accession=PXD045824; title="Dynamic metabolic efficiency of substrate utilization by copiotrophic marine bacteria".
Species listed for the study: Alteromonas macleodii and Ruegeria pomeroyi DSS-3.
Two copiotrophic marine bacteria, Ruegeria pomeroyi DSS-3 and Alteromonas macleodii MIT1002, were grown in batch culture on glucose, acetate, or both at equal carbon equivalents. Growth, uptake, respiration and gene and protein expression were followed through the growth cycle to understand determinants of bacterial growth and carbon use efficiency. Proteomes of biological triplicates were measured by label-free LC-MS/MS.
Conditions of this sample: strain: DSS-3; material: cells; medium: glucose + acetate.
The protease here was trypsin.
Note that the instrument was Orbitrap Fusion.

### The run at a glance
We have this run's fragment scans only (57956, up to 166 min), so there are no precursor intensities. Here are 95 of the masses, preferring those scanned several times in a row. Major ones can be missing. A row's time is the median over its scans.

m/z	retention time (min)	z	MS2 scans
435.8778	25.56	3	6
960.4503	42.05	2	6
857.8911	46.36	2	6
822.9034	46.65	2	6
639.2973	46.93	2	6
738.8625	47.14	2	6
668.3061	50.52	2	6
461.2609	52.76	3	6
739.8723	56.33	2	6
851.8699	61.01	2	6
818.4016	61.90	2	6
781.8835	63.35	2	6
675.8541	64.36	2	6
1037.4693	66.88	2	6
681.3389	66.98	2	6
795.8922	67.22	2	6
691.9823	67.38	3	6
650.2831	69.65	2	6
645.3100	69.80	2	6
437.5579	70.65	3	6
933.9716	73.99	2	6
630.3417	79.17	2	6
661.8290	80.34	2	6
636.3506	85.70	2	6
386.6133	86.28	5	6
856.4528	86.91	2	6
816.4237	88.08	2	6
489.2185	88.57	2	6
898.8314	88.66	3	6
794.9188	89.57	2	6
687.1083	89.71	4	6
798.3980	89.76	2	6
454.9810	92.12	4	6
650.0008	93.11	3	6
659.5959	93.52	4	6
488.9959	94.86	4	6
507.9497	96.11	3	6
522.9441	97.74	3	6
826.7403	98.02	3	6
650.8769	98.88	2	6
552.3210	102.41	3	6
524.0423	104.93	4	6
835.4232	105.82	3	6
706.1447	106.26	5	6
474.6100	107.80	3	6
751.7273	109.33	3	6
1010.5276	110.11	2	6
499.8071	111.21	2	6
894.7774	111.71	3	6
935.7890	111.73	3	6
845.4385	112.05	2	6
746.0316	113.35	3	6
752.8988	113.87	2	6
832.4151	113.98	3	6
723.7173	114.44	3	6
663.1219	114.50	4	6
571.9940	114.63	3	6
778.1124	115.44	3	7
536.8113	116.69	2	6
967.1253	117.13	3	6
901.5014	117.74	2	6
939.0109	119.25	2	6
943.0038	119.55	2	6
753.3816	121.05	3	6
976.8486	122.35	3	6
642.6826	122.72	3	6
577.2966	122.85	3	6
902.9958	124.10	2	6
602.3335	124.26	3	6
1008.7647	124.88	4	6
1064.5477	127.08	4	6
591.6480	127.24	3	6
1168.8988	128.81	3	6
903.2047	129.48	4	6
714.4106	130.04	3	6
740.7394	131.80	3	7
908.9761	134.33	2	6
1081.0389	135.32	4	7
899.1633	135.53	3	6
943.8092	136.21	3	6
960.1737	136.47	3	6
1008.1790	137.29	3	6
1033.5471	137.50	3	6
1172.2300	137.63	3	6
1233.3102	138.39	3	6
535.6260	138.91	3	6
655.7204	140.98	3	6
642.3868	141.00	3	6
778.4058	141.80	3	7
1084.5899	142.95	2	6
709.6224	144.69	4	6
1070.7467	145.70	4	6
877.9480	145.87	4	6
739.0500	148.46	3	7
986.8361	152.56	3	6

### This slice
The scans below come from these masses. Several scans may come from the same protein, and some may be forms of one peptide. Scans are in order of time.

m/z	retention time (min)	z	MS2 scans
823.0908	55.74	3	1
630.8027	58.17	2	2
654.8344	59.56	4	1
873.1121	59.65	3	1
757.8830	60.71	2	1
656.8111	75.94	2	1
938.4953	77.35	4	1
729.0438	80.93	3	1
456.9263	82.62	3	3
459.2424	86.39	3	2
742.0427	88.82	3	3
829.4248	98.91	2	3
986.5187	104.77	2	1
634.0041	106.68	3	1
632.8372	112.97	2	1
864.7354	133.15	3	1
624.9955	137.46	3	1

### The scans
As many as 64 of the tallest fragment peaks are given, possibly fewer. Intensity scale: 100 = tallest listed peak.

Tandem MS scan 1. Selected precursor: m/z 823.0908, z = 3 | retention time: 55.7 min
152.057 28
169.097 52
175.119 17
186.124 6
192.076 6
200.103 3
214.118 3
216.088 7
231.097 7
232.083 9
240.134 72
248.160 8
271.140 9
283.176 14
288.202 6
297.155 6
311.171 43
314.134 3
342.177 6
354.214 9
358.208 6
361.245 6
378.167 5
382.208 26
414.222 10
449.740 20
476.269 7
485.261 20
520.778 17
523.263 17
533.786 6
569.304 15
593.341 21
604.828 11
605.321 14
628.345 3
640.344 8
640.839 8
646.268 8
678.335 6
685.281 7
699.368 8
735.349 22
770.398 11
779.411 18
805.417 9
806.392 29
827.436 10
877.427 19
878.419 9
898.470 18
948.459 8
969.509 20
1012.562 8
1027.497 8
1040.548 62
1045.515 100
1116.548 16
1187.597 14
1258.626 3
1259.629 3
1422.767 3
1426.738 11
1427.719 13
Leading candidate: VNAIDVPTSQALAAAFQELHEDK - possible, 40% / something unlisted - possible, 60%
Protein: Carnitinyl-CoA dehydratase (caiD-1, Q5LPZ0), if the peptide is right
Peak assignments:
152.057 28 ?
169.097 52 ?
175.119 17 ?
186.124 6 a(2)
192.076 6 ?
200.103 3 ?
214.118 3 b(2)
216.088 7 ?
231.097 7 ?
232.083 9 ?
240.134 72 ?
248.160 8 ?
271.140 9 ?
283.176 14 ?
288.202 6 ?
297.155 6 ?
311.171 43 ?
314.134 3 ?
342.177 6 ?
354.214 9 ?
358.208 6 ?
361.245 6 ?
378.167 5 ?
382.208 26 ?
414.222 10 ?
449.740 20 ?
476.269 7 ?
485.261 20 ?
520.778 17 ?
523.263 17 y(8)^2
533.786 6 ?
569.304 15 ?
593.341 21 ?
604.828 11 ?
605.321 14 ?
628.345 3 ?
640.344 8 ?
640.839 8 ?
646.268 8 ?
678.335 6 ?
685.281 7 ?
699.368 8 ?
735.349 22 ?
770.398 11 ?
779.411 18 ?
805.417 9 ?
806.392 29 ?
827.436 10 ?
877.427 19 ?
878.419 9 ?
898.470 18 ?
948.459 8 ?
969.509 20 y(18)-NH3^2
1012.562 8 ?
1027.497 8 y(8)-H2O
1040.548 62 ?
1045.515 100 y(8)
1116.548 16 y(9)
1187.597 14 y(10)
1258.626 3 y(11)
1259.629 3 y(11) M+1
1422.767 3 b(15)
1426.738 11 ?
1427.719 13 ?

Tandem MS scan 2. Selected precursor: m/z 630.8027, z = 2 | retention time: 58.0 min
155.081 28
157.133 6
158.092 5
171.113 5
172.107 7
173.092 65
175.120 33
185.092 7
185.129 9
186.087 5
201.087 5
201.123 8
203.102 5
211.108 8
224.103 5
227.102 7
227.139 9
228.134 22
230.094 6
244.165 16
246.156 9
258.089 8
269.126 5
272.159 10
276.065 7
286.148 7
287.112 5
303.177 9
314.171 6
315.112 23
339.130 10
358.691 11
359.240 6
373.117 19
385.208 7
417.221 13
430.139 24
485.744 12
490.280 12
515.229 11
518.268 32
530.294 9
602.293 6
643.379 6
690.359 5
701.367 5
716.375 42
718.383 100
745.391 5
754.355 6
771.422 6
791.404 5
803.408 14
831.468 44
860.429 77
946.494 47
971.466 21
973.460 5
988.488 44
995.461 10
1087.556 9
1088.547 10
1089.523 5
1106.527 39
Leading candidate: GPC[+57.0215]DLSLTNQR - confident, 99%
Protein: UDP-N-acetylmuramoyl-L-alanyl-D-glutamate--2,6-diaminopimelate ligase (murE, Q5LU76)
Peak assignments:
155.081 28 b(2)
157.133 6 ?
158.092 5 y(1)-NH3
171.113 5 ?
172.107 7 ?
173.092 65 ?
175.120 33 y(1)
185.092 7 ?
185.129 9 ?
186.087 5 ?
201.087 5 ?
201.123 8 LS internal
203.102 5 ?
211.108 8 ?
224.103 5 ?
227.102 7 ?
227.139 9 ?
228.134 22 ?
230.094 6 PC[+57.0215]-CO internal
244.165 16 ?
246.156 9 ?
258.089 8 PC[+57.0215] internal
269.126 5 ?
272.159 10 ?
276.065 7 C[+57.0215]D internal
286.148 7 y(2)-NH3
287.112 5 ?
303.177 9 y(2)
314.171 6 ?
315.112 23 b(3)
339.130 10 ?
358.691 11 ?
359.240 6 ?
373.117 19 PC[+57.0215]D internal
385.208 7 ?
417.221 13 y(3)
430.139 24 b(4)
485.744 12 ?
490.280 12 ?
515.229 11 ?
518.268 32 y(4)
530.294 9 ?
602.293 6 y(10)^2
643.379 6 ?
690.359 5 ?
701.367 5 ?
716.375 42 ?
718.383 100 y(6)
745.391 5 ?
754.355 6 ?
771.422 6 ?
791.404 5 ?
803.408 14 ?
831.468 44 y(7)
860.429 77 ?
946.494 47 y(8)
971.466 21 ?
973.460 5 ?
988.488 44 ?
995.461 10 ?
1087.556 9 ?
1088.547 10 ?
1089.523 5 ?
1106.527 39 y(9)
Probable co-eluting peptide: TAVQGSPEMLAR/2 at m/z 630.32, with b(2) 173.092, y(2) 246.156, b(3) 272.159, y(3) 359.240, y(4) 490.280, y(6) 716.375, y(7) 803.408, y(8) 860.429, y(9) 988.488, y(10) 1087.556

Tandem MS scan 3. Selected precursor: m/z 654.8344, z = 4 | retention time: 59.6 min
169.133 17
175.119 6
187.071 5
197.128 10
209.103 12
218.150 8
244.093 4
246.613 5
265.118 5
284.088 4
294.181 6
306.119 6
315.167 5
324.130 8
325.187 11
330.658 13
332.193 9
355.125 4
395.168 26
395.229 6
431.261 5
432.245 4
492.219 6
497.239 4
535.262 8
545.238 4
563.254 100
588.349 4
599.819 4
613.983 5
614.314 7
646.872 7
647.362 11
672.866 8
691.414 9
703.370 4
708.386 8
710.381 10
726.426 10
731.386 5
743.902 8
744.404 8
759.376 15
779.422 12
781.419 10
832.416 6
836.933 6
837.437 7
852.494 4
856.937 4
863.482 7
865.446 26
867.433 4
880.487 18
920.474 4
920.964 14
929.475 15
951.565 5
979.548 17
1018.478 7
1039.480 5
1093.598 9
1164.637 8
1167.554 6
Leading candidate: HADAPAPVQGDAAAPLRGDDKPATFK - confident, 99%
Protein: Cytochrome c oxidase, cbb3-type, subunit IV (ccoQ-1, Q5LMN9)
Peak assignments:
169.133 17 PV-CO internal
175.119 6 ?
187.071 5 AD internal
197.128 10 PV internal
209.103 12 b(2)
218.150 8 ?
244.093 4 GDA internal
246.613 5 b(5)^2
265.118 5 ?
284.088 4 ?
294.181 6 y(2)
306.119 6 b(3)-H2O
315.167 5 ?
324.130 8 b(3)
325.187 11 PVQ internal
330.658 13 b(7)^2
332.193 9 ?
355.125 4 ?
395.168 26 b(4)
395.229 6 y(3)
431.261 5 ?
432.245 4 ?
492.219 6 b(5)
497.239 4 ?
535.262 8 a(6)
545.238 4 ?
563.254 100 b(6)
588.349 4 ?
599.819 4 ?
613.983 5 ?
614.314 7 ?
646.872 7 ?
647.362 11 ?
672.866 8 y(12)^2
691.414 9 y(6)
703.370 4 ?
708.386 8 y(13)^2
710.381 10 ?
726.426 10 ?
731.386 5 a(8)
743.902 8 y(14)^2
744.404 8 y(14)^2 M+1
759.376 15 b(8)
779.422 12 y(15)^2
781.419 10 ?
832.416 6 ?
836.933 6 y(16)^2
837.437 7 y(16)^2 M+1
852.494 4 ?
856.937 4 y(17)-NH3^2
863.482 7 ?
865.446 26 y(17)^2
867.433 4 ?
880.487 18 ?
920.474 4 y(18)-H2O^2
920.964 14 y(18)-NH3^2
929.475 15 y(18)^2
951.565 5 ?
979.548 17 ?
1018.478 7 ?
1039.480 5 ?
1093.598 9 ?
1164.637 8 ?
1167.554 6 ?
Probable co-eluting peptide: EYGEEDSLNVR/2 at m/z 655.80, with y(1) 175.119, y(5) 588.349, y(6) 703.370, y(7) 832.416, y(9) 1018.478

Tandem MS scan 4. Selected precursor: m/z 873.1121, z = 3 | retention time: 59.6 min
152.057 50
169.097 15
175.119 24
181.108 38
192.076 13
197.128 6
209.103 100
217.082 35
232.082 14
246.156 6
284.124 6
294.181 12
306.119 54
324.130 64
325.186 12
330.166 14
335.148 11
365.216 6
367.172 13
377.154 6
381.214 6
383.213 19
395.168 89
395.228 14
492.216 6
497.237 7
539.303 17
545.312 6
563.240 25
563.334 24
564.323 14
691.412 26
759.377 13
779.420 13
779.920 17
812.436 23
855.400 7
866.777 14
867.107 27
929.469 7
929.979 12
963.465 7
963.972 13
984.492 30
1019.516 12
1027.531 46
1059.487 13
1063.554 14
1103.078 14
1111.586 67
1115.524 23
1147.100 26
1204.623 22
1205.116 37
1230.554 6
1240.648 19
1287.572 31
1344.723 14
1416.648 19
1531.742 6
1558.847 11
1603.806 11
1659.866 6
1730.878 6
Leading candidate: HADAPAPVQGDAAAPLRGDDKPATFK isolated at M+1 - probable, 90%
Protein: Cytochrome c oxidase, cbb3-type, subunit IV (ccoQ-1, Q5LMN9)
Peak assignments:
152.057 50 ?
169.097 15 AP internal
175.119 24 ?
181.108 38 a(2)
192.076 13 ?
197.128 6 PV internal
209.103 100 b(2)
217.082 35 ?
232.082 14 ?
246.156 6 ?
284.124 6 DAP internal
294.181 12 y(2)
306.119 54 b(3)-H2O
324.130 64 b(3)
325.186 12 PVQ internal
330.166 14 ?
335.148 11 ?
365.216 6 PAPV internal
367.172 13 a(4)
377.154 6 b(4)-H2O
381.214 6 ?
383.213 19 ?
395.168 89 b(4)
395.228 14 y(3)
492.216 6 b(5)
497.237 7 PVQGD internal
539.303 17 ?
545.312 6 y(5)-H2O
563.240 25 ?
563.334 24 ?
564.323 14 ?
691.412 26 y(6)
759.377 13 b(8)
779.420 13 y(15)^2
779.920 17 y(15)^2 M+1
812.436 23 ?
855.400 7 ?
866.777 14 prec-H2O^3
867.107 27 prec-NH3^3
929.469 7 y(18)^2
929.979 12 ?
963.465 7 b(20)^2
963.972 13 b(20)^2 M+1
984.492 30 ?
1019.516 12 ?
1027.531 46 y(20)^2
1059.487 13 b(11)
1063.554 14 ?
1103.078 14 y(22)-NH3^2
1111.586 67 y(22)^2
1115.524 23 ?
1147.100 26 y(23)^2
1204.623 22 y(24)^2
1205.116 37 y(24)^2 M+1
1230.554 6 ?
1240.648 19 ?
1287.572 31 ?
1344.723 14 y(12)
1416.648 19 ?
1531.742 6 ?
1558.847 11 ?
1603.806 11 ?
1659.866 6 ?
1730.878 6 ?

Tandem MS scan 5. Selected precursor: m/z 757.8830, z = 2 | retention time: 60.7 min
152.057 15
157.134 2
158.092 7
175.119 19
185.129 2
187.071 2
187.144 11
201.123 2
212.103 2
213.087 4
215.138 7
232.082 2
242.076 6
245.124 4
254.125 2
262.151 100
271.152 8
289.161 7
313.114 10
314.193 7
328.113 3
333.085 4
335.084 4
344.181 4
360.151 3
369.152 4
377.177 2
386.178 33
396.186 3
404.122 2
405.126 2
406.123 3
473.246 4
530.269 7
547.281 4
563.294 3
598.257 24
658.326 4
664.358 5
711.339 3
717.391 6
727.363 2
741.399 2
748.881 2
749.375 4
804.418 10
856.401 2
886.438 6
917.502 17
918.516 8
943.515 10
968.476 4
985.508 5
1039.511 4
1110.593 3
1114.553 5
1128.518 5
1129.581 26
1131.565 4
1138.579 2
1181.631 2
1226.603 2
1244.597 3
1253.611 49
Leading candidate: GGRDPDISGLAVDSR - confident, 99%
Protein: UDP-N-acetylmuramoyl-L-alanyl-D-glutamate--2,6-diaminopimelate ligase (murE, Q5LU76)
Peak assignments:
152.057 15 ?
157.134 2 LA-CO internal
158.092 7 y(1)-NH3
175.119 19 y(1)
185.129 2 LA internal
187.071 2 ?
187.144 11 ?
201.123 2 IS internal
212.103 2 ?
213.087 4 DP internal
215.138 7 ?
232.082 2 ?
242.076 6 ?
245.124 4 y(2)-NH3
254.125 2 b(3)-NH3
262.151 100 y(2)
271.152 8 b(3)
289.161 7 ?
313.114 10 ?
314.193 7 ?
328.113 3 DPD internal
333.085 4 ?
335.084 4 ?
344.181 4 ?
360.151 3 y(3)-NH3
369.152 4 b(4)-NH3
377.177 2 y(3)
386.178 33 b(4)
396.186 3 ?
404.122 2 ?
405.126 2 ?
406.123 3 ?
473.246 4 ?
530.269 7 ?
547.281 4 y(5)
563.294 3 ?
598.257 24 b(6)
658.326 4 ?
664.358 5 ?
711.339 3 b(7)
717.391 6 y(7)
727.363 2 ?
741.399 2 ?
748.881 2 prec-H2O^2
749.375 4 prec-NH3^2
804.418 10 y(8)
856.401 2 ?
886.438 6 ?
917.502 17 y(9)
918.516 8 ?
943.515 10 ?
968.476 4 b(10)
985.508 5 ?
1039.511 4 b(11)
1110.593 3 a(12)
1114.553 5 ?
1128.518 5 ?
1129.581 26 y(11)
1131.565 4 ?
1138.579 2 b(12)
1181.631 2 ?
1226.603 2 y(12)-H2O
1244.597 3 y(12)
1253.611 49 b(13)

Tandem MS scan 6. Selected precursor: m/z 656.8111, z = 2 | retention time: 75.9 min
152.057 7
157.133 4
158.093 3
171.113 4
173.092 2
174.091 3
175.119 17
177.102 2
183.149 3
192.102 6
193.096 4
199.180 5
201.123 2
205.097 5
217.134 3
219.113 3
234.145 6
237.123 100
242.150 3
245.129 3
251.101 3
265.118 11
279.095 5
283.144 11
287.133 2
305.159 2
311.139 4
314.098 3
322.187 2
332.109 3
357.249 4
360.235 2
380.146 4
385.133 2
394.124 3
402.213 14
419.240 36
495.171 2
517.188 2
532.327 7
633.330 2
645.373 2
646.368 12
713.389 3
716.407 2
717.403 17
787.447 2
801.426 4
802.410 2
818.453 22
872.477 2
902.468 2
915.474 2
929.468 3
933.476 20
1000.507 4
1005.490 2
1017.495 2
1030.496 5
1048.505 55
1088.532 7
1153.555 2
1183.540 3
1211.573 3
Leading candidate: TYDDTANIPFR - confident, 99%
Protein: Cytochrome c oxidase, cbb3-type, subunit IV (ccoQ-1, Q5LMN9)
Peak assignments:
152.057 7 ?
157.133 4 ?
158.093 3 y(1)-NH3
171.113 4 ?
173.092 2 TA internal
174.091 3 ?
175.119 17 y(1)
177.102 2 ?
183.149 3 ?
192.102 6 ?
193.096 4 ?
199.180 5 ?
201.123 2 ?
205.097 5 ?
217.134 3 PF-CO internal
219.113 3 ?
234.145 6 ?
237.123 100 a(2)
242.150 3 ?
245.129 3 PF internal
251.101 3 YD-CO internal
265.118 11 b(2)
279.095 5 YD internal
283.144 11 ?
287.133 2 TAN internal
305.159 2 y(2)-NH3
311.139 4 ?
314.098 3 DDT-H2O internal
322.187 2 y(2)
332.109 3 DDT internal
357.249 4 ?
360.235 2 ?
380.146 4 b(3)
385.133 2 ?
394.124 3 YDD internal
402.213 14 y(3)-NH3
419.240 36 y(3)
495.171 2 b(4)
517.188 2 ?
532.327 7 y(4)
633.330 2 ?
645.373 2 ?
646.368 12 y(5)
713.389 3 ?
716.407 2 ?
717.403 17 y(6)
787.447 2 ?
801.426 4 y(7)-NH3
802.410 2 ?
818.453 22 y(7)
872.477 2 ?
902.468 2 ?
915.474 2 y(8)-H2O
929.468 3 ?
933.476 20 y(8)
1000.507 4 ?
1005.490 2 ?
1017.495 2 ?
1030.496 5 y(9)-H2O
1048.505 55 y(9)
1088.532 7 ?
1153.555 2 ?
1183.540 3 ?
1211.573 3 y(10)

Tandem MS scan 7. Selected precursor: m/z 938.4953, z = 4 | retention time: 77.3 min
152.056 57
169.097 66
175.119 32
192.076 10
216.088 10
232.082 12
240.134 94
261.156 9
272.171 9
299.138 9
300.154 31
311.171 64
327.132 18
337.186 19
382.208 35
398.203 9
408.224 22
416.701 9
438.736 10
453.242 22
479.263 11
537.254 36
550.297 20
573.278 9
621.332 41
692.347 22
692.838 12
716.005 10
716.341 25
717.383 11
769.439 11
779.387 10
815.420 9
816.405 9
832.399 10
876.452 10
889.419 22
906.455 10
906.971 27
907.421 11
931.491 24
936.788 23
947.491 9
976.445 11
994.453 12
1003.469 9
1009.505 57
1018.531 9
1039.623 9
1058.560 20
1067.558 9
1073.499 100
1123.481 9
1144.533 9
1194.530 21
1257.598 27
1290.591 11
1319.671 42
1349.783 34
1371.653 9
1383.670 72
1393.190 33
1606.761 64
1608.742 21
Leading candidate: no confident match

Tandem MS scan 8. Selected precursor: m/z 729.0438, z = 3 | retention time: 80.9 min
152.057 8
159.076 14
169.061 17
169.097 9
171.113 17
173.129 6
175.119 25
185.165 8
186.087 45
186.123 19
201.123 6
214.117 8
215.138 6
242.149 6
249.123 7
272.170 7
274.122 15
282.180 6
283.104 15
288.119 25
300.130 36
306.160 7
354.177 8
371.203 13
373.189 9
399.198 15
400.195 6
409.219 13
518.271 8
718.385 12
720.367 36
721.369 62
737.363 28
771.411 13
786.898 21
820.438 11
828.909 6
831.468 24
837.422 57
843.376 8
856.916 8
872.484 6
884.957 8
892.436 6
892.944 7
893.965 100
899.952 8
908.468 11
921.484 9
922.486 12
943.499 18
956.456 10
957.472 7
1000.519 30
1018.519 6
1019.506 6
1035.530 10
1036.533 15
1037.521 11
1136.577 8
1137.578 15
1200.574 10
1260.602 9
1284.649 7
Compared with scan 2, this peptide measures about 924.52 Da heavier. Recurring here: that scan's y(1), y(4), y(6) and y(7).
Leading candidate: GQNVLTVGRGPC[+57.0215]DLSLTNQR - confident, 99%
Protein: UDP-N-acetylmuramoyl-L-alanyl-D-glutamate--2,6-diaminopimelate ligase (murE, Q5LU76)
Peak assignments:
152.057 8 ?
159.076 14 ?
169.061 17 b(2)-NH3
169.097 9 ?
171.113 17 ?
173.129 6 TV-CO internal
175.119 25 y(1)
185.165 8 ?
186.087 45 b(2)
186.123 19 NV-CO internal
201.123 6 TV internal
214.117 8 NV internal
215.138 6 LT internal
242.149 6 ?
249.123 7 ?
272.170 7 ?
274.122 15 ?
282.180 6 ?
283.104 15 b(3)-NH3
288.119 25 ?
300.130 36 b(3)
306.160 7 ?
354.177 8 ?
371.203 13 a(4)
373.189 9 ?
399.198 15 b(4)
400.195 6 y(3)-NH3
409.219 13 ?
518.271 8 y(4)
718.385 12 y(6)
720.367 36 ?
721.369 62 ?
737.363 28 y(13)^2
771.411 13 ?
786.898 21 y(14)^2
820.438 11 ?
828.909 6 y(15)-NH3^2
831.468 24 y(7)
837.422 57 y(15)^2
843.376 8 ?
856.916 8 ?
872.484 6 ?
884.957 8 b(17)^2
892.436 6 ?
892.944 7 ?
893.965 100 y(16)^2
899.952 8 ?
908.468 11 ?
921.484 9 ?
922.486 12 ?
943.499 18 y(17)^2
956.456 10 ?
957.472 7 ?
1000.519 30 y(18)^2
1018.519 6 ?
1019.506 6 ?
1035.530 10 ?
1036.533 15 ?
1037.521 11 ?
1136.577 8 ?
1137.578 15 ?
1200.574 10 ?
1260.602 9 y(11)
1284.649 7 ?

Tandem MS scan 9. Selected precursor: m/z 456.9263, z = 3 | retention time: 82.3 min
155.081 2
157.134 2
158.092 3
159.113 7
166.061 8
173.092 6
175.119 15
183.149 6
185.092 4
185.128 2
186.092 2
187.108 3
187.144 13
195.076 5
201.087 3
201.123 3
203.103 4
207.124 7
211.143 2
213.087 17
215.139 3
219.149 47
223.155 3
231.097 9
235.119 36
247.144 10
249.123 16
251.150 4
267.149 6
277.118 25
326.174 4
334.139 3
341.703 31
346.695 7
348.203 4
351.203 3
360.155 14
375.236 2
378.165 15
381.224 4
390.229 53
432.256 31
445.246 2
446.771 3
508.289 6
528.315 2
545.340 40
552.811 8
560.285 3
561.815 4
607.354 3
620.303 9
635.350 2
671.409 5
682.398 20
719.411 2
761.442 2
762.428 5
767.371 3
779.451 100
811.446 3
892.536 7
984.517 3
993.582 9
Leading candidate: VFETLPHLGTVR - confident, 99%
Protein: UDP-N-acetylmuramoyl-L-alanyl-D-glutamate--2,6-diaminopimelate ligase (murE, Q5LU76)
Peak assignments:
155.081 2 ?
157.134 2 ?
158.092 3 y(1)-NH3
159.113 7 ?
166.061 8 ?
173.092 6 ?
175.119 15 y(1)
183.149 6 LP-CO internal
185.092 4 ?
185.128 2 ?
186.092 2 ?
187.108 3 ?
187.144 13 TL-CO internal
195.076 5 ?
201.087 3 ?
201.123 3 TV internal
203.103 4 ET-CO internal
207.124 7 PH-CO internal
211.143 2 LP internal
213.087 17 ET-H2O internal
215.139 3 TL internal
219.149 47 a(2)
223.155 3 HL-CO internal
231.097 9 ET internal
235.119 36 PH internal
247.144 10 b(2)
249.123 16 FE-CO internal
251.150 4 HL internal
267.149 6 ?
277.118 25 FE internal
326.174 4 ?
334.139 3 ?
341.703 31 y(6)^2
346.695 7 ?
348.203 4 LPH internal
351.203 3 ?
360.155 14 FET-H2O internal
375.236 2 y(3)
378.165 15 FET internal
381.224 4 y(7)-H2O^2
390.229 53 y(7)^2
432.256 31 y(4)
445.246 2 ?
446.771 3 y(8)^2
508.289 6 ?
528.315 2 y(5)-NH3
545.340 40 y(5)
552.811 8 y(10)-H2O^2
560.285 3 ?
561.815 4 y(10)^2
607.354 3 ?
620.303 9 ?
635.350 2 y(11)^2
671.409 5 ?
682.398 20 y(6)
719.411 2 ?
761.442 2 y(7)-H2O
762.428 5 y(7)-NH3
767.371 3 ?
779.451 100 y(7)
811.446 3 ?
892.536 7 y(8)
984.517 3 ?
993.582 9 y(9)

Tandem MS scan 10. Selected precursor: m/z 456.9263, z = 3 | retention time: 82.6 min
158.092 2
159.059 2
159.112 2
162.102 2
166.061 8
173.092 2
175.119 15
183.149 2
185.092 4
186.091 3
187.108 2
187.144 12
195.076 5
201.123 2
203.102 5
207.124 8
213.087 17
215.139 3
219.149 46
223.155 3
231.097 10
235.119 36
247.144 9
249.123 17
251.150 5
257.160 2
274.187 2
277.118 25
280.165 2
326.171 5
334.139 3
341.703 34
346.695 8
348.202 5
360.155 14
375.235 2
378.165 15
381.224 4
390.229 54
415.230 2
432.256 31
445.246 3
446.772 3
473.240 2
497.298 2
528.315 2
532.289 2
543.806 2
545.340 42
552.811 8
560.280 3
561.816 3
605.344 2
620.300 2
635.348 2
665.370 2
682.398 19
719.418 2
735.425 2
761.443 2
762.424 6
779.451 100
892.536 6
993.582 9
Same precursor as scan 9 and at about the same time. Shared peaks include that scan's y(6)^2, y(7), y(7)^2, y(8), y(8)^2, y(9), y(10)^2 and y(11)^2.
Leading candidate: VFETLPHLGTVR - confident, 99%
Protein: UDP-N-acetylmuramoyl-L-alanyl-D-glutamate--2,6-diaminopimelate ligase (murE, Q5LU76)
Peak assignments:
158.092 2 y(1)-NH3
159.059 2 ?
159.112 2 ?
162.102 2 ?
166.061 8 ?
173.092 2 ?
175.119 15 y(1)
183.149 2 ?
185.092 4 ?
186.091 3 ?
187.108 2 ?
187.144 12 TL-CO internal
195.076 5 ?
201.123 2 TV internal
203.102 5 ET-CO internal
207.124 8 PH-CO internal
213.087 17 ET-H2O internal
215.139 3 TL internal
219.149 46 a(2)
223.155 3 HL-CO internal
231.097 10 ET internal
235.119 36 PH internal
247.144 9 b(2)
249.123 17 FE-CO internal
251.150 5 HL internal
257.160 2 y(2)-NH3
274.187 2 y(2)
277.118 25 FE internal
280.165 2 ?
326.171 5 ?
334.139 3 ?
341.703 34 y(6)^2
346.695 8 ?
348.202 5 LPH internal
360.155 14 FET-H2O internal
375.235 2 y(3)
378.165 15 FET internal
381.224 4 y(7)-H2O^2
390.229 54 y(7)^2
415.230 2 y(4)-NH3
432.256 31 y(4)
445.246 3 ?
446.772 3 y(8)^2
473.240 2 ?
497.298 2 y(9)^2
528.315 2 y(5)-NH3
532.289 2 ?
543.806 2 ?
545.340 42 y(5)
552.811 8 y(10)-H2O^2
560.280 3 ?
561.816 3 y(10)^2
605.344 2 PHLGTV internal
620.300 2 ?
635.348 2 y(11)^2
665.370 2 y(6)-NH3
682.398 19 y(6)
719.418 2 ?
735.425 2 ?
761.443 2 y(7)-H2O
762.424 6 y(7)-NH3
779.451 100 y(7)
892.536 6 y(8)
993.582 9 y(9)

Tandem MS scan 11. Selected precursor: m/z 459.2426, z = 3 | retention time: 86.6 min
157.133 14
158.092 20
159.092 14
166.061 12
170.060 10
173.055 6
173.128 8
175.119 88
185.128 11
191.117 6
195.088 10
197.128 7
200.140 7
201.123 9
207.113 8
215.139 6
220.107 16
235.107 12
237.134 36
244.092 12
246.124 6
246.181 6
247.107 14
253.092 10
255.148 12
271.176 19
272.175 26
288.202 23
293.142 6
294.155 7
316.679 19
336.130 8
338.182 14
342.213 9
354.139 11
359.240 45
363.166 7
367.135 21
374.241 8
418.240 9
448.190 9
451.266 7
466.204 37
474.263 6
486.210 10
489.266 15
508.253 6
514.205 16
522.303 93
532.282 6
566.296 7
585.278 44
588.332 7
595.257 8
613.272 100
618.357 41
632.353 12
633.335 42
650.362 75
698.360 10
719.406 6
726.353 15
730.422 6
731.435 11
Leading candidate: VHGGDFIQYALR - confident, 99%
Protein: UDP-N-acetylmuramoyl-L-alanyl-D-glutamate--2,6-diaminopimelate ligase (murE, Q5LU76)
Peak assignments:
157.133 14 AL-CO internal
158.092 20 y(1)-NH3
159.092 14 ?
166.061 12 ?
170.060 10 ?
173.055 6 GD internal
173.128 8 ?
175.119 88 y(1)
185.128 11 AL internal
191.117 6 ?
195.088 10 HG internal
197.128 7 ?
200.140 7 ?
201.123 9 ?
207.113 8 YA-CO internal
215.139 6 ?
220.107 16 ?
235.107 12 YA internal
237.134 36 b(2)
244.092 12 ?
246.124 6 ?
246.181 6 ?
247.107 14 ?
253.092 10 ?
255.148 12 ?
271.176 19 y(2)-NH3
272.175 26 ?
288.202 23 y(2)
293.142 6 ?
294.155 7 b(3)
316.679 19 ?
336.130 8 ?
338.182 14 ?
342.213 9 y(3)-NH3
354.139 11 ?
359.240 45 y(3)
363.166 7 QYA internal
367.135 21 HGGD internal
374.241 8 ?
418.240 9 ?
448.190 9 b(5)-H2O
451.266 7 ?
466.204 37 b(5)
474.263 6 ?
486.210 10 ?
489.266 15 ?
508.253 6 ?
514.205 16 ?
522.303 93 y(4)
532.282 6 ?
566.296 7 ?
585.278 44 a(6)
588.332 7 ?
595.257 8 b(6)-H2O
613.272 100 b(6)
618.357 41 ?
632.353 12 ?
633.335 42 y(5)-NH3
650.362 75 y(5)
698.360 10 a(7)
719.406 6 ?
726.353 15 b(7)
730.422 6 ?
731.435 11 ?

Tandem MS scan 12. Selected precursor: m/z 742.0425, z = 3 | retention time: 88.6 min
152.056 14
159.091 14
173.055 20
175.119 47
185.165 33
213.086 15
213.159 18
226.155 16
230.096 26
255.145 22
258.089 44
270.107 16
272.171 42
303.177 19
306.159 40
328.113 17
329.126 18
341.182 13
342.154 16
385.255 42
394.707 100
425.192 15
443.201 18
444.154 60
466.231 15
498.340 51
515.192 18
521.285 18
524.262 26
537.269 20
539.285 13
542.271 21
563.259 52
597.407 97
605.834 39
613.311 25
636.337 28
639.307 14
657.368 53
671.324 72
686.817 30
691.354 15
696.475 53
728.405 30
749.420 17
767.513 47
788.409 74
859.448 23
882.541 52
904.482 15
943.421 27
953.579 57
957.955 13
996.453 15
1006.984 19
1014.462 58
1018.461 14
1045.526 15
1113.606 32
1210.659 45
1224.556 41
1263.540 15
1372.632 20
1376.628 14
Leading candidate: VLPPDGVAVINMDDPKGAEMR - confident, 99%
Protein: UDP-N-acetylmuramoyl-L-alanyl-D-glutamate--2,6-diaminopimelate ligase (murE, Q5LU76)
Peak assignments:
152.056 14 ?
159.091 14 ?
173.055 20 ?
175.119 47 y(1)
185.165 33 a(2)
213.086 15 ?
213.159 18 b(2)
226.155 16 ?
230.096 26 ?
255.145 22 ?
258.089 44 ?
270.107 16 PDG internal
272.171 42 ?
303.177 19 ?
306.159 40 y(2)
328.113 17 DDP internal
329.126 18 ?
341.182 13 DPK internal
342.154 16 ?
385.255 42 ?
394.707 100 y(7)^2
425.192 15 ?
443.201 18 ?
444.154 60 ?
466.231 15 PPDGV internal
498.340 51 ?
515.192 18 ?
521.285 18 ?
524.262 26 ?
537.269 20 PPDGVA internal
539.285 13 PDGVAV internal
542.271 21 ?
563.259 52 y(5)
597.407 97 ?
605.834 39 ?
613.311 25 ?
636.337 28 ?
639.307 14 ?
657.368 53 ?
671.324 72 y(19)^3
686.817 30 ?
691.354 15 y(6)
696.475 53 ?
728.405 30 ?
749.420 17 b(8)
767.513 47 ?
788.409 74 y(7)
859.448 23 ?
882.541 52 ?
904.482 15 ?
943.421 27 ?
953.579 57 ?
957.955 13 y(18)^2
996.453 15 ?
1006.984 19 ?
1014.462 58 ?
1018.461 14 y(9)
1045.526 15 ?
1113.606 32 ?
1210.659 45 ?
1224.556 41 ?
1263.540 15 y(11)
1372.632 20 ?
1376.628 14 y(12)
Probable co-eluting peptide: GFHTVAQSDAPC[+57.0215]ADAVVILPR/3 at m/z 742.04, with y(2) 272.171, b(3) 342.154, y(3) 385.255, b(4) 443.201, y(4) 498.340, b(5) 542.271, y(5) 597.407, b(6) 613.311, y(6) 696.475, y(7) 767.513, y(8) 882.541, b(9) 943.421, y(9) 953.579, b(10) 1014.462, y(10) 1113.606, y(11) 1210.659

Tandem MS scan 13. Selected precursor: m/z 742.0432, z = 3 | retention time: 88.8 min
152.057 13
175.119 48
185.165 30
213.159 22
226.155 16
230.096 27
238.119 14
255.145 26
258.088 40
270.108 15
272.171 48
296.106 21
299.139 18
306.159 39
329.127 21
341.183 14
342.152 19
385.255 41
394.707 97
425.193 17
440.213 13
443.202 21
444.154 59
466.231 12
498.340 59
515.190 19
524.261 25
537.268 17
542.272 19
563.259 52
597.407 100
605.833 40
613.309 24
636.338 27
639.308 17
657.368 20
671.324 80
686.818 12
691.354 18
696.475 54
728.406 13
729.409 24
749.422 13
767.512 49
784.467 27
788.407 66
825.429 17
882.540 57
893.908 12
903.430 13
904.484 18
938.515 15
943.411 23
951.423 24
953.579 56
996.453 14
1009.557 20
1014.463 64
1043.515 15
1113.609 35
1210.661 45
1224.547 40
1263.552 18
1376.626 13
Same precursor as scan 12 and at about the same time. Shared peaks include that scan's y(2), y(5), y(6), y(7), y(7)^2, y(11), y(12) and y(19)^3.
Leading candidate: VLPPDGVAVINMDDPKGAEMR - confident, 99%
Protein: UDP-N-acetylmuramoyl-L-alanyl-D-glutamate--2,6-diaminopimelate ligase (murE, Q5LU76)
Peak assignments:
152.057 13 ?
175.119 48 y(1)
185.165 30 a(2)
213.159 22 b(2)
226.155 16 ?
230.096 27 ?
238.119 14 ?
255.145 26 ?
258.088 40 ?
270.108 15 PDG internal
272.171 48 ?
296.106 21 ?
299.139 18 ?
306.159 39 y(2)
329.127 21 ?
341.183 14 DPK internal
342.152 19 ?
385.255 41 ?
394.707 97 y(7)^2
425.193 17 ?
440.213 13 PDGVA internal
443.202 21 ?
444.154 59 ?
466.231 12 PPDGV internal
498.340 59 ?
515.190 19 ?
524.261 25 ?
537.268 17 PPDGVA internal
542.272 19 ?
563.259 52 y(5)
597.407 100 ?
605.833 40 ?
613.309 24 ?
636.338 27 ?
639.308 17 ?
657.368 20 ?
671.324 80 y(19)^3
686.818 12 ?
691.354 18 y(6)
696.475 54 ?
728.406 13 ?
729.409 24 ?
749.422 13 b(8)
767.512 49 ?
784.467 27 ?
788.407 66 y(7)
825.429 17 ?
882.540 57 ?
893.908 12 ?
903.430 13 y(8)
904.484 18 ?
938.515 15 ?
943.411 23 ?
951.423 24 ?
953.579 56 ?
996.453 14 ?
1009.557 20 ?
1014.463 64 ?
1043.515 15 ?
1113.609 35 ?
1210.661 45 ?
1224.547 40 ?
1263.552 18 y(11)
1376.626 13 y(12)
Probable co-eluting peptide: GFHTVAQSDAPC[+57.0215]ADAVVILPR/3 at m/z 742.04, with y(2) 272.171, y(3) 385.255, b(4) 443.202, y(4) 498.340, b(5) 542.272, y(5) 597.407, b(6) 613.309, y(6) 696.475, y(7) 767.512, y(8) 882.540, y(9) 953.579, b(10) 1014.463, y(10) 1113.609, y(11) 1210.661

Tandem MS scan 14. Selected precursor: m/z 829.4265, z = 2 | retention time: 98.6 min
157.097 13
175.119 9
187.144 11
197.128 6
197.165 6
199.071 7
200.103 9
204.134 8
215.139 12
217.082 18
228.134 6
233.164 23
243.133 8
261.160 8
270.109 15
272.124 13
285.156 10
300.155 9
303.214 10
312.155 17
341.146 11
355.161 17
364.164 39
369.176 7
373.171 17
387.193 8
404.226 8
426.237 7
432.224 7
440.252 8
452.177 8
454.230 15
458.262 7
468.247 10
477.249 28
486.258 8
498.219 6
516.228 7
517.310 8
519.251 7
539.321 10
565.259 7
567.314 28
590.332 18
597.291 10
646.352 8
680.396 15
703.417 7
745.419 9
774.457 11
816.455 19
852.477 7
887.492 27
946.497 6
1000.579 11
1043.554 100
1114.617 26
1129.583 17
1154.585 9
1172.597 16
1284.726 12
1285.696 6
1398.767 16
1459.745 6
Leading candidate: GVDTLEPGDALLIC[+57.0215]GK - confident, 99%
Protein: UDP-N-acetylmuramoyl-L-alanyl-D-glutamate--2,6-diaminopimelate ligase (murE, Q5LU76)
Peak assignments:
157.097 13 b(2)
175.119 9 ?
187.144 11 ?
197.128 6 ?
197.165 6 ?
199.071 7 ?
200.103 9 ?
204.134 8 y(2)
215.139 12 ?
217.082 18 ?
228.134 6 ?
233.164 23 ?
243.133 8 ?
261.160 8 ?
270.109 15 PGD internal
272.124 13 b(3)
285.156 10 ?
300.155 9 DAL internal
303.214 10 ?
312.155 17 ?
341.146 11 PGDA internal
355.161 17 b(4)-H2O
364.164 39 y(3)
369.176 7 ?
373.171 17 b(4)
387.193 8 ?
404.226 8 ?
426.237 7 ?
432.224 7 ?
440.252 8 ?
452.177 8 ?
454.230 15 PGDAL internal
458.262 7 a(5)
468.247 10 b(5)-H2O
477.249 28 y(4)
486.258 8 b(5)
498.219 6 ?
516.228 7 ?
517.310 8 ?
519.251 7 ?
539.321 10 ?
565.259 7 ?
567.314 28 PGDALL internal
590.332 18 y(5)
597.291 10 b(6)-H2O
646.352 8 ?
680.396 15 ?
703.417 7 y(6)
745.419 9 ?
774.457 11 y(7)
816.455 19 ?
852.477 7 ?
887.492 27 ?
946.497 6 y(9)
1000.579 11 ?
1043.554 100 y(10)
1114.617 26 ?
1129.583 17 ?
1154.585 9 y(11)-H2O
1172.597 16 y(11)
1284.726 12 ?
1285.696 6 ?
1398.767 16 ?
1459.745 6 ?
Probable co-eluting peptide: FINGLNLAGIEVDRK/2 at m/z 829.96, with b(2) 261.160, y(2) 303.214, b(4) 432.224, y(4) 517.310, y(5) 646.352, y(7) 816.455, y(8) 887.492, y(9) 1000.579, y(10) 1114.617, y(12) 1284.726, y(13) 1398.767

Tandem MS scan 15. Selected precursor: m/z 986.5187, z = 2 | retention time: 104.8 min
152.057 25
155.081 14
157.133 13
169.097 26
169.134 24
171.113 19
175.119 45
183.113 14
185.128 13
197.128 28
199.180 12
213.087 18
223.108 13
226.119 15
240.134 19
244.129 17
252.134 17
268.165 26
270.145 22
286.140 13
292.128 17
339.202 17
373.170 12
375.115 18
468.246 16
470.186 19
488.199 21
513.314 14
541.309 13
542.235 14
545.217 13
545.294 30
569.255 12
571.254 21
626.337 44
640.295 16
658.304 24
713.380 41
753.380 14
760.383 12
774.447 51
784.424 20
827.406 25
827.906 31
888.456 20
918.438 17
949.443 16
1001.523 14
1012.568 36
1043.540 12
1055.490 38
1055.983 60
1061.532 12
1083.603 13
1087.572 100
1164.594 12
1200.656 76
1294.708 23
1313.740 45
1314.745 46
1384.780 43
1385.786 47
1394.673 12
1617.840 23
Leading candidate: none found

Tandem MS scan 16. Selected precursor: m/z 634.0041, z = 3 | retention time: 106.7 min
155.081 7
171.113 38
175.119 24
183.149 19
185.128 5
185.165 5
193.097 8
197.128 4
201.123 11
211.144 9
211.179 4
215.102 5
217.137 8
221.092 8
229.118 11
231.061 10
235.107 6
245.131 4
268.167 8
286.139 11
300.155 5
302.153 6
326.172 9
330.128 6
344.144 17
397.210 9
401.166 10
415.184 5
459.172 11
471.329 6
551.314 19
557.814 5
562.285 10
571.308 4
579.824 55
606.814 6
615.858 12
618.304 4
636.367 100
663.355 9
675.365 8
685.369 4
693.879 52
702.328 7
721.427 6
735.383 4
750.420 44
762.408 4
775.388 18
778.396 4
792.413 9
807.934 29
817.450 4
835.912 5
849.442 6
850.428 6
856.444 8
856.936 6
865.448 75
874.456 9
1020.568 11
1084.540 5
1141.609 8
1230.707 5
Leading candidate: no confident match

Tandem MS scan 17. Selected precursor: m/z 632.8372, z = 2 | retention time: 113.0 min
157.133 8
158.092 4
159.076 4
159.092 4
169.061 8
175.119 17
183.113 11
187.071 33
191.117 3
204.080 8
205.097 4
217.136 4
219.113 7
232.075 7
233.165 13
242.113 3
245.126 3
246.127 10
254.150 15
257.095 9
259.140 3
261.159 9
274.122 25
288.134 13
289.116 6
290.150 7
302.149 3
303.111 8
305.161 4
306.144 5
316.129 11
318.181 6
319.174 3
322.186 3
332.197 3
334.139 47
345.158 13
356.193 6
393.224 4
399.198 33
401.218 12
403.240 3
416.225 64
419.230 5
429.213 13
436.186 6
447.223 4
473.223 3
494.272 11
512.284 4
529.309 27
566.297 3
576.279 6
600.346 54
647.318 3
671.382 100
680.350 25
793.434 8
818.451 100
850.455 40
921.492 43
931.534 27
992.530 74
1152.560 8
Leading candidate: EGFLFAALPGSR - confident, 99%
Protein: UDP-N-acetylmuramoyl-L-alanyl-D-glutamate--2,6-diaminopimelate ligase (murE, Q5LU76)
Peak assignments:
157.133 8 ?
158.092 4 y(1)-NH3
159.076 4 a(2)
159.092 4 ?
169.061 8 b(2)-H2O
175.119 17 y(1)
183.113 11 ?
187.071 33 b(2)
191.117 3 FA-CO internal
204.080 8 ?
205.097 4 GF internal
217.136 4 ?
219.113 7 FA internal
232.075 7 ?
233.165 13 FL-CO internal
242.113 3 PGS internal
245.126 3 y(2)-NH3
246.127 10 ?
254.150 15 ?
257.095 9 ?
259.140 3 ?
261.159 9 FL internal
274.122 25 ?
288.134 13 ?
289.116 6 ?
290.150 7 FAA internal
302.149 3 y(3)-NH3
303.111 8 ?
305.161 4 ?
306.144 5 a(3)
316.129 11 b(3)-H2O
318.181 6 GFL internal
319.174 3 y(3)
322.186 3 ?
332.197 3 LFA internal
334.139 47 b(3)
345.158 13 ?
356.193 6 ?
393.224 4 ?
399.198 33 y(4)-NH3
401.218 12 y(8)-NH3^2
403.240 3 ?
416.225 64 y(4)
419.230 5 a(4)
429.213 13 b(4)-H2O
436.186 6 ?
447.223 4 b(4)
473.223 3 ?
494.272 11 ?
512.284 4 y(5)-NH3
529.309 27 y(5)
566.297 3 ?
576.279 6 b(5)-H2O
600.346 54 y(6)
647.318 3 b(6)-H2O
671.382 100 y(7)
680.350 25 ?
793.434 8 ?
818.451 100 y(8)
850.455 40 ?
921.492 43 ?
931.534 27 y(9)
992.530 74 ?
1152.560 8 ?
Probable co-eluting peptide: LC[+57.0215]AAGLWTAFR/2 at m/z 633.32, with b(2) 274.122, y(2) 322.186, b(3) 345.158, y(3) 393.224, y(4) 494.272, y(5) 680.350, y(6) 793.434, y(7) 850.455, y(8) 921.492, y(9) 992.530, y(10) 1152.560

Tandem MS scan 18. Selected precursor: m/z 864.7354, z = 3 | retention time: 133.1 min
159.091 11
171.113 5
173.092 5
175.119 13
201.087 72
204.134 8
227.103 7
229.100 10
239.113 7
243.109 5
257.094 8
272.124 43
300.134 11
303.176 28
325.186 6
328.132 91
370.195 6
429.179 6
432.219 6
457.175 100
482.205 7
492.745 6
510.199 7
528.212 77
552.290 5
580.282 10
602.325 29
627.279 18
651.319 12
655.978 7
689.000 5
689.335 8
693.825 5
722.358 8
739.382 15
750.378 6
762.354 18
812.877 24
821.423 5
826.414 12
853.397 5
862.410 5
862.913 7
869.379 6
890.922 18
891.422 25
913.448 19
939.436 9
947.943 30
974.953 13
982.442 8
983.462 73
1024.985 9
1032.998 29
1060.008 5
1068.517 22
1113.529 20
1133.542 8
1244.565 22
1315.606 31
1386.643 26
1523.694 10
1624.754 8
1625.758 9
Leading candidate: C[+39.9949]LAEAVANGVTHAAMEASSHGLEQR - likely, 75% / something unlisted - unlikely, 25%
Protein: UDP-N-acetylmuramoyl-L-alanyl-D-glutamate--2,6-diaminopimelate ligase (murE, Q5LU76), if the peptide is right
Peak assignments:
159.091 11 ?
171.113 5 AV internal
173.092 5 AE-CO internal
175.119 13 y(1)
201.087 72 AE internal
204.134 8 ?
227.103 7 ?
229.100 10 a(2)
239.113 7 TH internal
243.109 5 ANG internal
257.094 8 b(2)
272.124 43 AEA internal
300.134 11 a(3)
303.176 28 y(2)
325.186 6 ?
328.132 91 b(3)
370.195 6 y(6)^2
429.179 6 a(4)
432.219 6 y(3)
457.175 100 b(4)
482.205 7 ?
492.745 6 y(9)^2
510.199 7 b(5)-H2O
528.212 77 b(5)
552.290 5 ?
580.282 10 ?
602.325 29 y(5)
627.279 18 b(6)
651.319 12 ?
655.978 7 ?
689.000 5 ?
689.335 8 ?
693.825 5 y(13)^2
722.358 8 y(6)-NH3
739.382 15 y(6)
750.378 6 ?
762.354 18 y(14)^2
812.877 24 y(15)^2
821.423 5 ?
826.414 12 y(7)
853.397 5 ?
862.410 5 y(16)^2
862.913 7 y(16)^2 M+1
869.379 6 b(9)
890.922 18 y(17)^2
891.422 25 y(17)^2 M+1
913.448 19 y(8)
939.436 9 y(18)-NH3^2
947.943 30 y(18)^2
974.953 13 y(19)-NH3^2
982.442 8 ?
983.462 73 y(19)^2
1024.985 9 ?
1032.998 29 y(20)^2
1060.008 5 y(21)-NH3^2
1068.517 22 y(21)^2
1113.529 20 y(10)
1133.542 8 ?
1244.565 22 y(11)
1315.606 31 y(12)
1386.643 26 y(13)
1523.694 10 y(14)
1624.754 8 y(15)
1625.758 9 y(15) M+1

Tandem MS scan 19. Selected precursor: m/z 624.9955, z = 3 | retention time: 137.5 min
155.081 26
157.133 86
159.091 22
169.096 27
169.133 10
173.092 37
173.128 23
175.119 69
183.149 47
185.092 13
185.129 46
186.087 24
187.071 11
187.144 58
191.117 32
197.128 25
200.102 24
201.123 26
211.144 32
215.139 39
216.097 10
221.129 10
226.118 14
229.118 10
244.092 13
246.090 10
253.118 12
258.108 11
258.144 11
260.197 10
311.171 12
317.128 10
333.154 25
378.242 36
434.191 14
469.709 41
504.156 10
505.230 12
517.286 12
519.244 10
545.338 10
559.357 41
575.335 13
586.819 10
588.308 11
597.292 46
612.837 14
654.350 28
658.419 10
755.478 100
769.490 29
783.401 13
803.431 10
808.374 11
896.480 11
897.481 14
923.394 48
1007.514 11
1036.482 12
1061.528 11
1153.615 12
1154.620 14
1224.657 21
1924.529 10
Leading candidate: no confident match

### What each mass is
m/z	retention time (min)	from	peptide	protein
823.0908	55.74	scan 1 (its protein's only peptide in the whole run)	VNAIDVPTSQALAAAFQELHEDK (only a guess)	caiD-1, if the peptide is right (rests on one peptide)
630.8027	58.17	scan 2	GPC[+57.0215]DLSLTNQR	murE
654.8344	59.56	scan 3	HADAPAPVQGDAAAPLRGDDKPATFK	ccoQ-1
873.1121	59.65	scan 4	HADAPAPVQGDAAAPLRGDDKPATFK isolated at M+1	ccoQ-1
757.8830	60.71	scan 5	GGRDPDISGLAVDSR	murE
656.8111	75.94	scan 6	TYDDTANIPFR	ccoQ-1
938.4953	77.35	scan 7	no label	-
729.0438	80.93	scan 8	GQNVLTVGRGPC[+57.0215]DLSLTNQR	murE
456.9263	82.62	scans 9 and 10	VFETLPHLGTVR	murE
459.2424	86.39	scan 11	VHGGDFIQYALR	murE
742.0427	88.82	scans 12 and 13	VLPPDGVAVINMDDPKGAEMR	murE
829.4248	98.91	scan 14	GVDTLEPGDALLIC[+57.0215]GK	murE
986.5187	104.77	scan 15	no label	-
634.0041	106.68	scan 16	no label	-
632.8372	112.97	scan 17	EGFLFAALPGSR	murE
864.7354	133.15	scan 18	C[+39.9949]LAEAVANGVTHAAMEASSHGLEQR (uncertain)	murE, if the peptide is right
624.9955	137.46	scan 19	no label	-

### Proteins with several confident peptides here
- Scans 2, 5, 8, 9, 10, 11, 12, 13, 14 and 17: 8 peptides of UDP-N-acetylmuramoyl-L-alanyl-D-glutamate--2,6-diaminopimelate ligase (murE, Q5LU76). These scans cover residues 17-31, 35-58, 230-250, 257-276, 325-336 and 445-460 of its 493 residues. Scan 18 may belong here too.
- Scans 3, 4 and 6: 2 peptides of Cytochrome c oxidase, cbb3-type, subunit IV (ccoQ-1, Q5LMN9). These scans cover residues 38-74 of its 78 residues.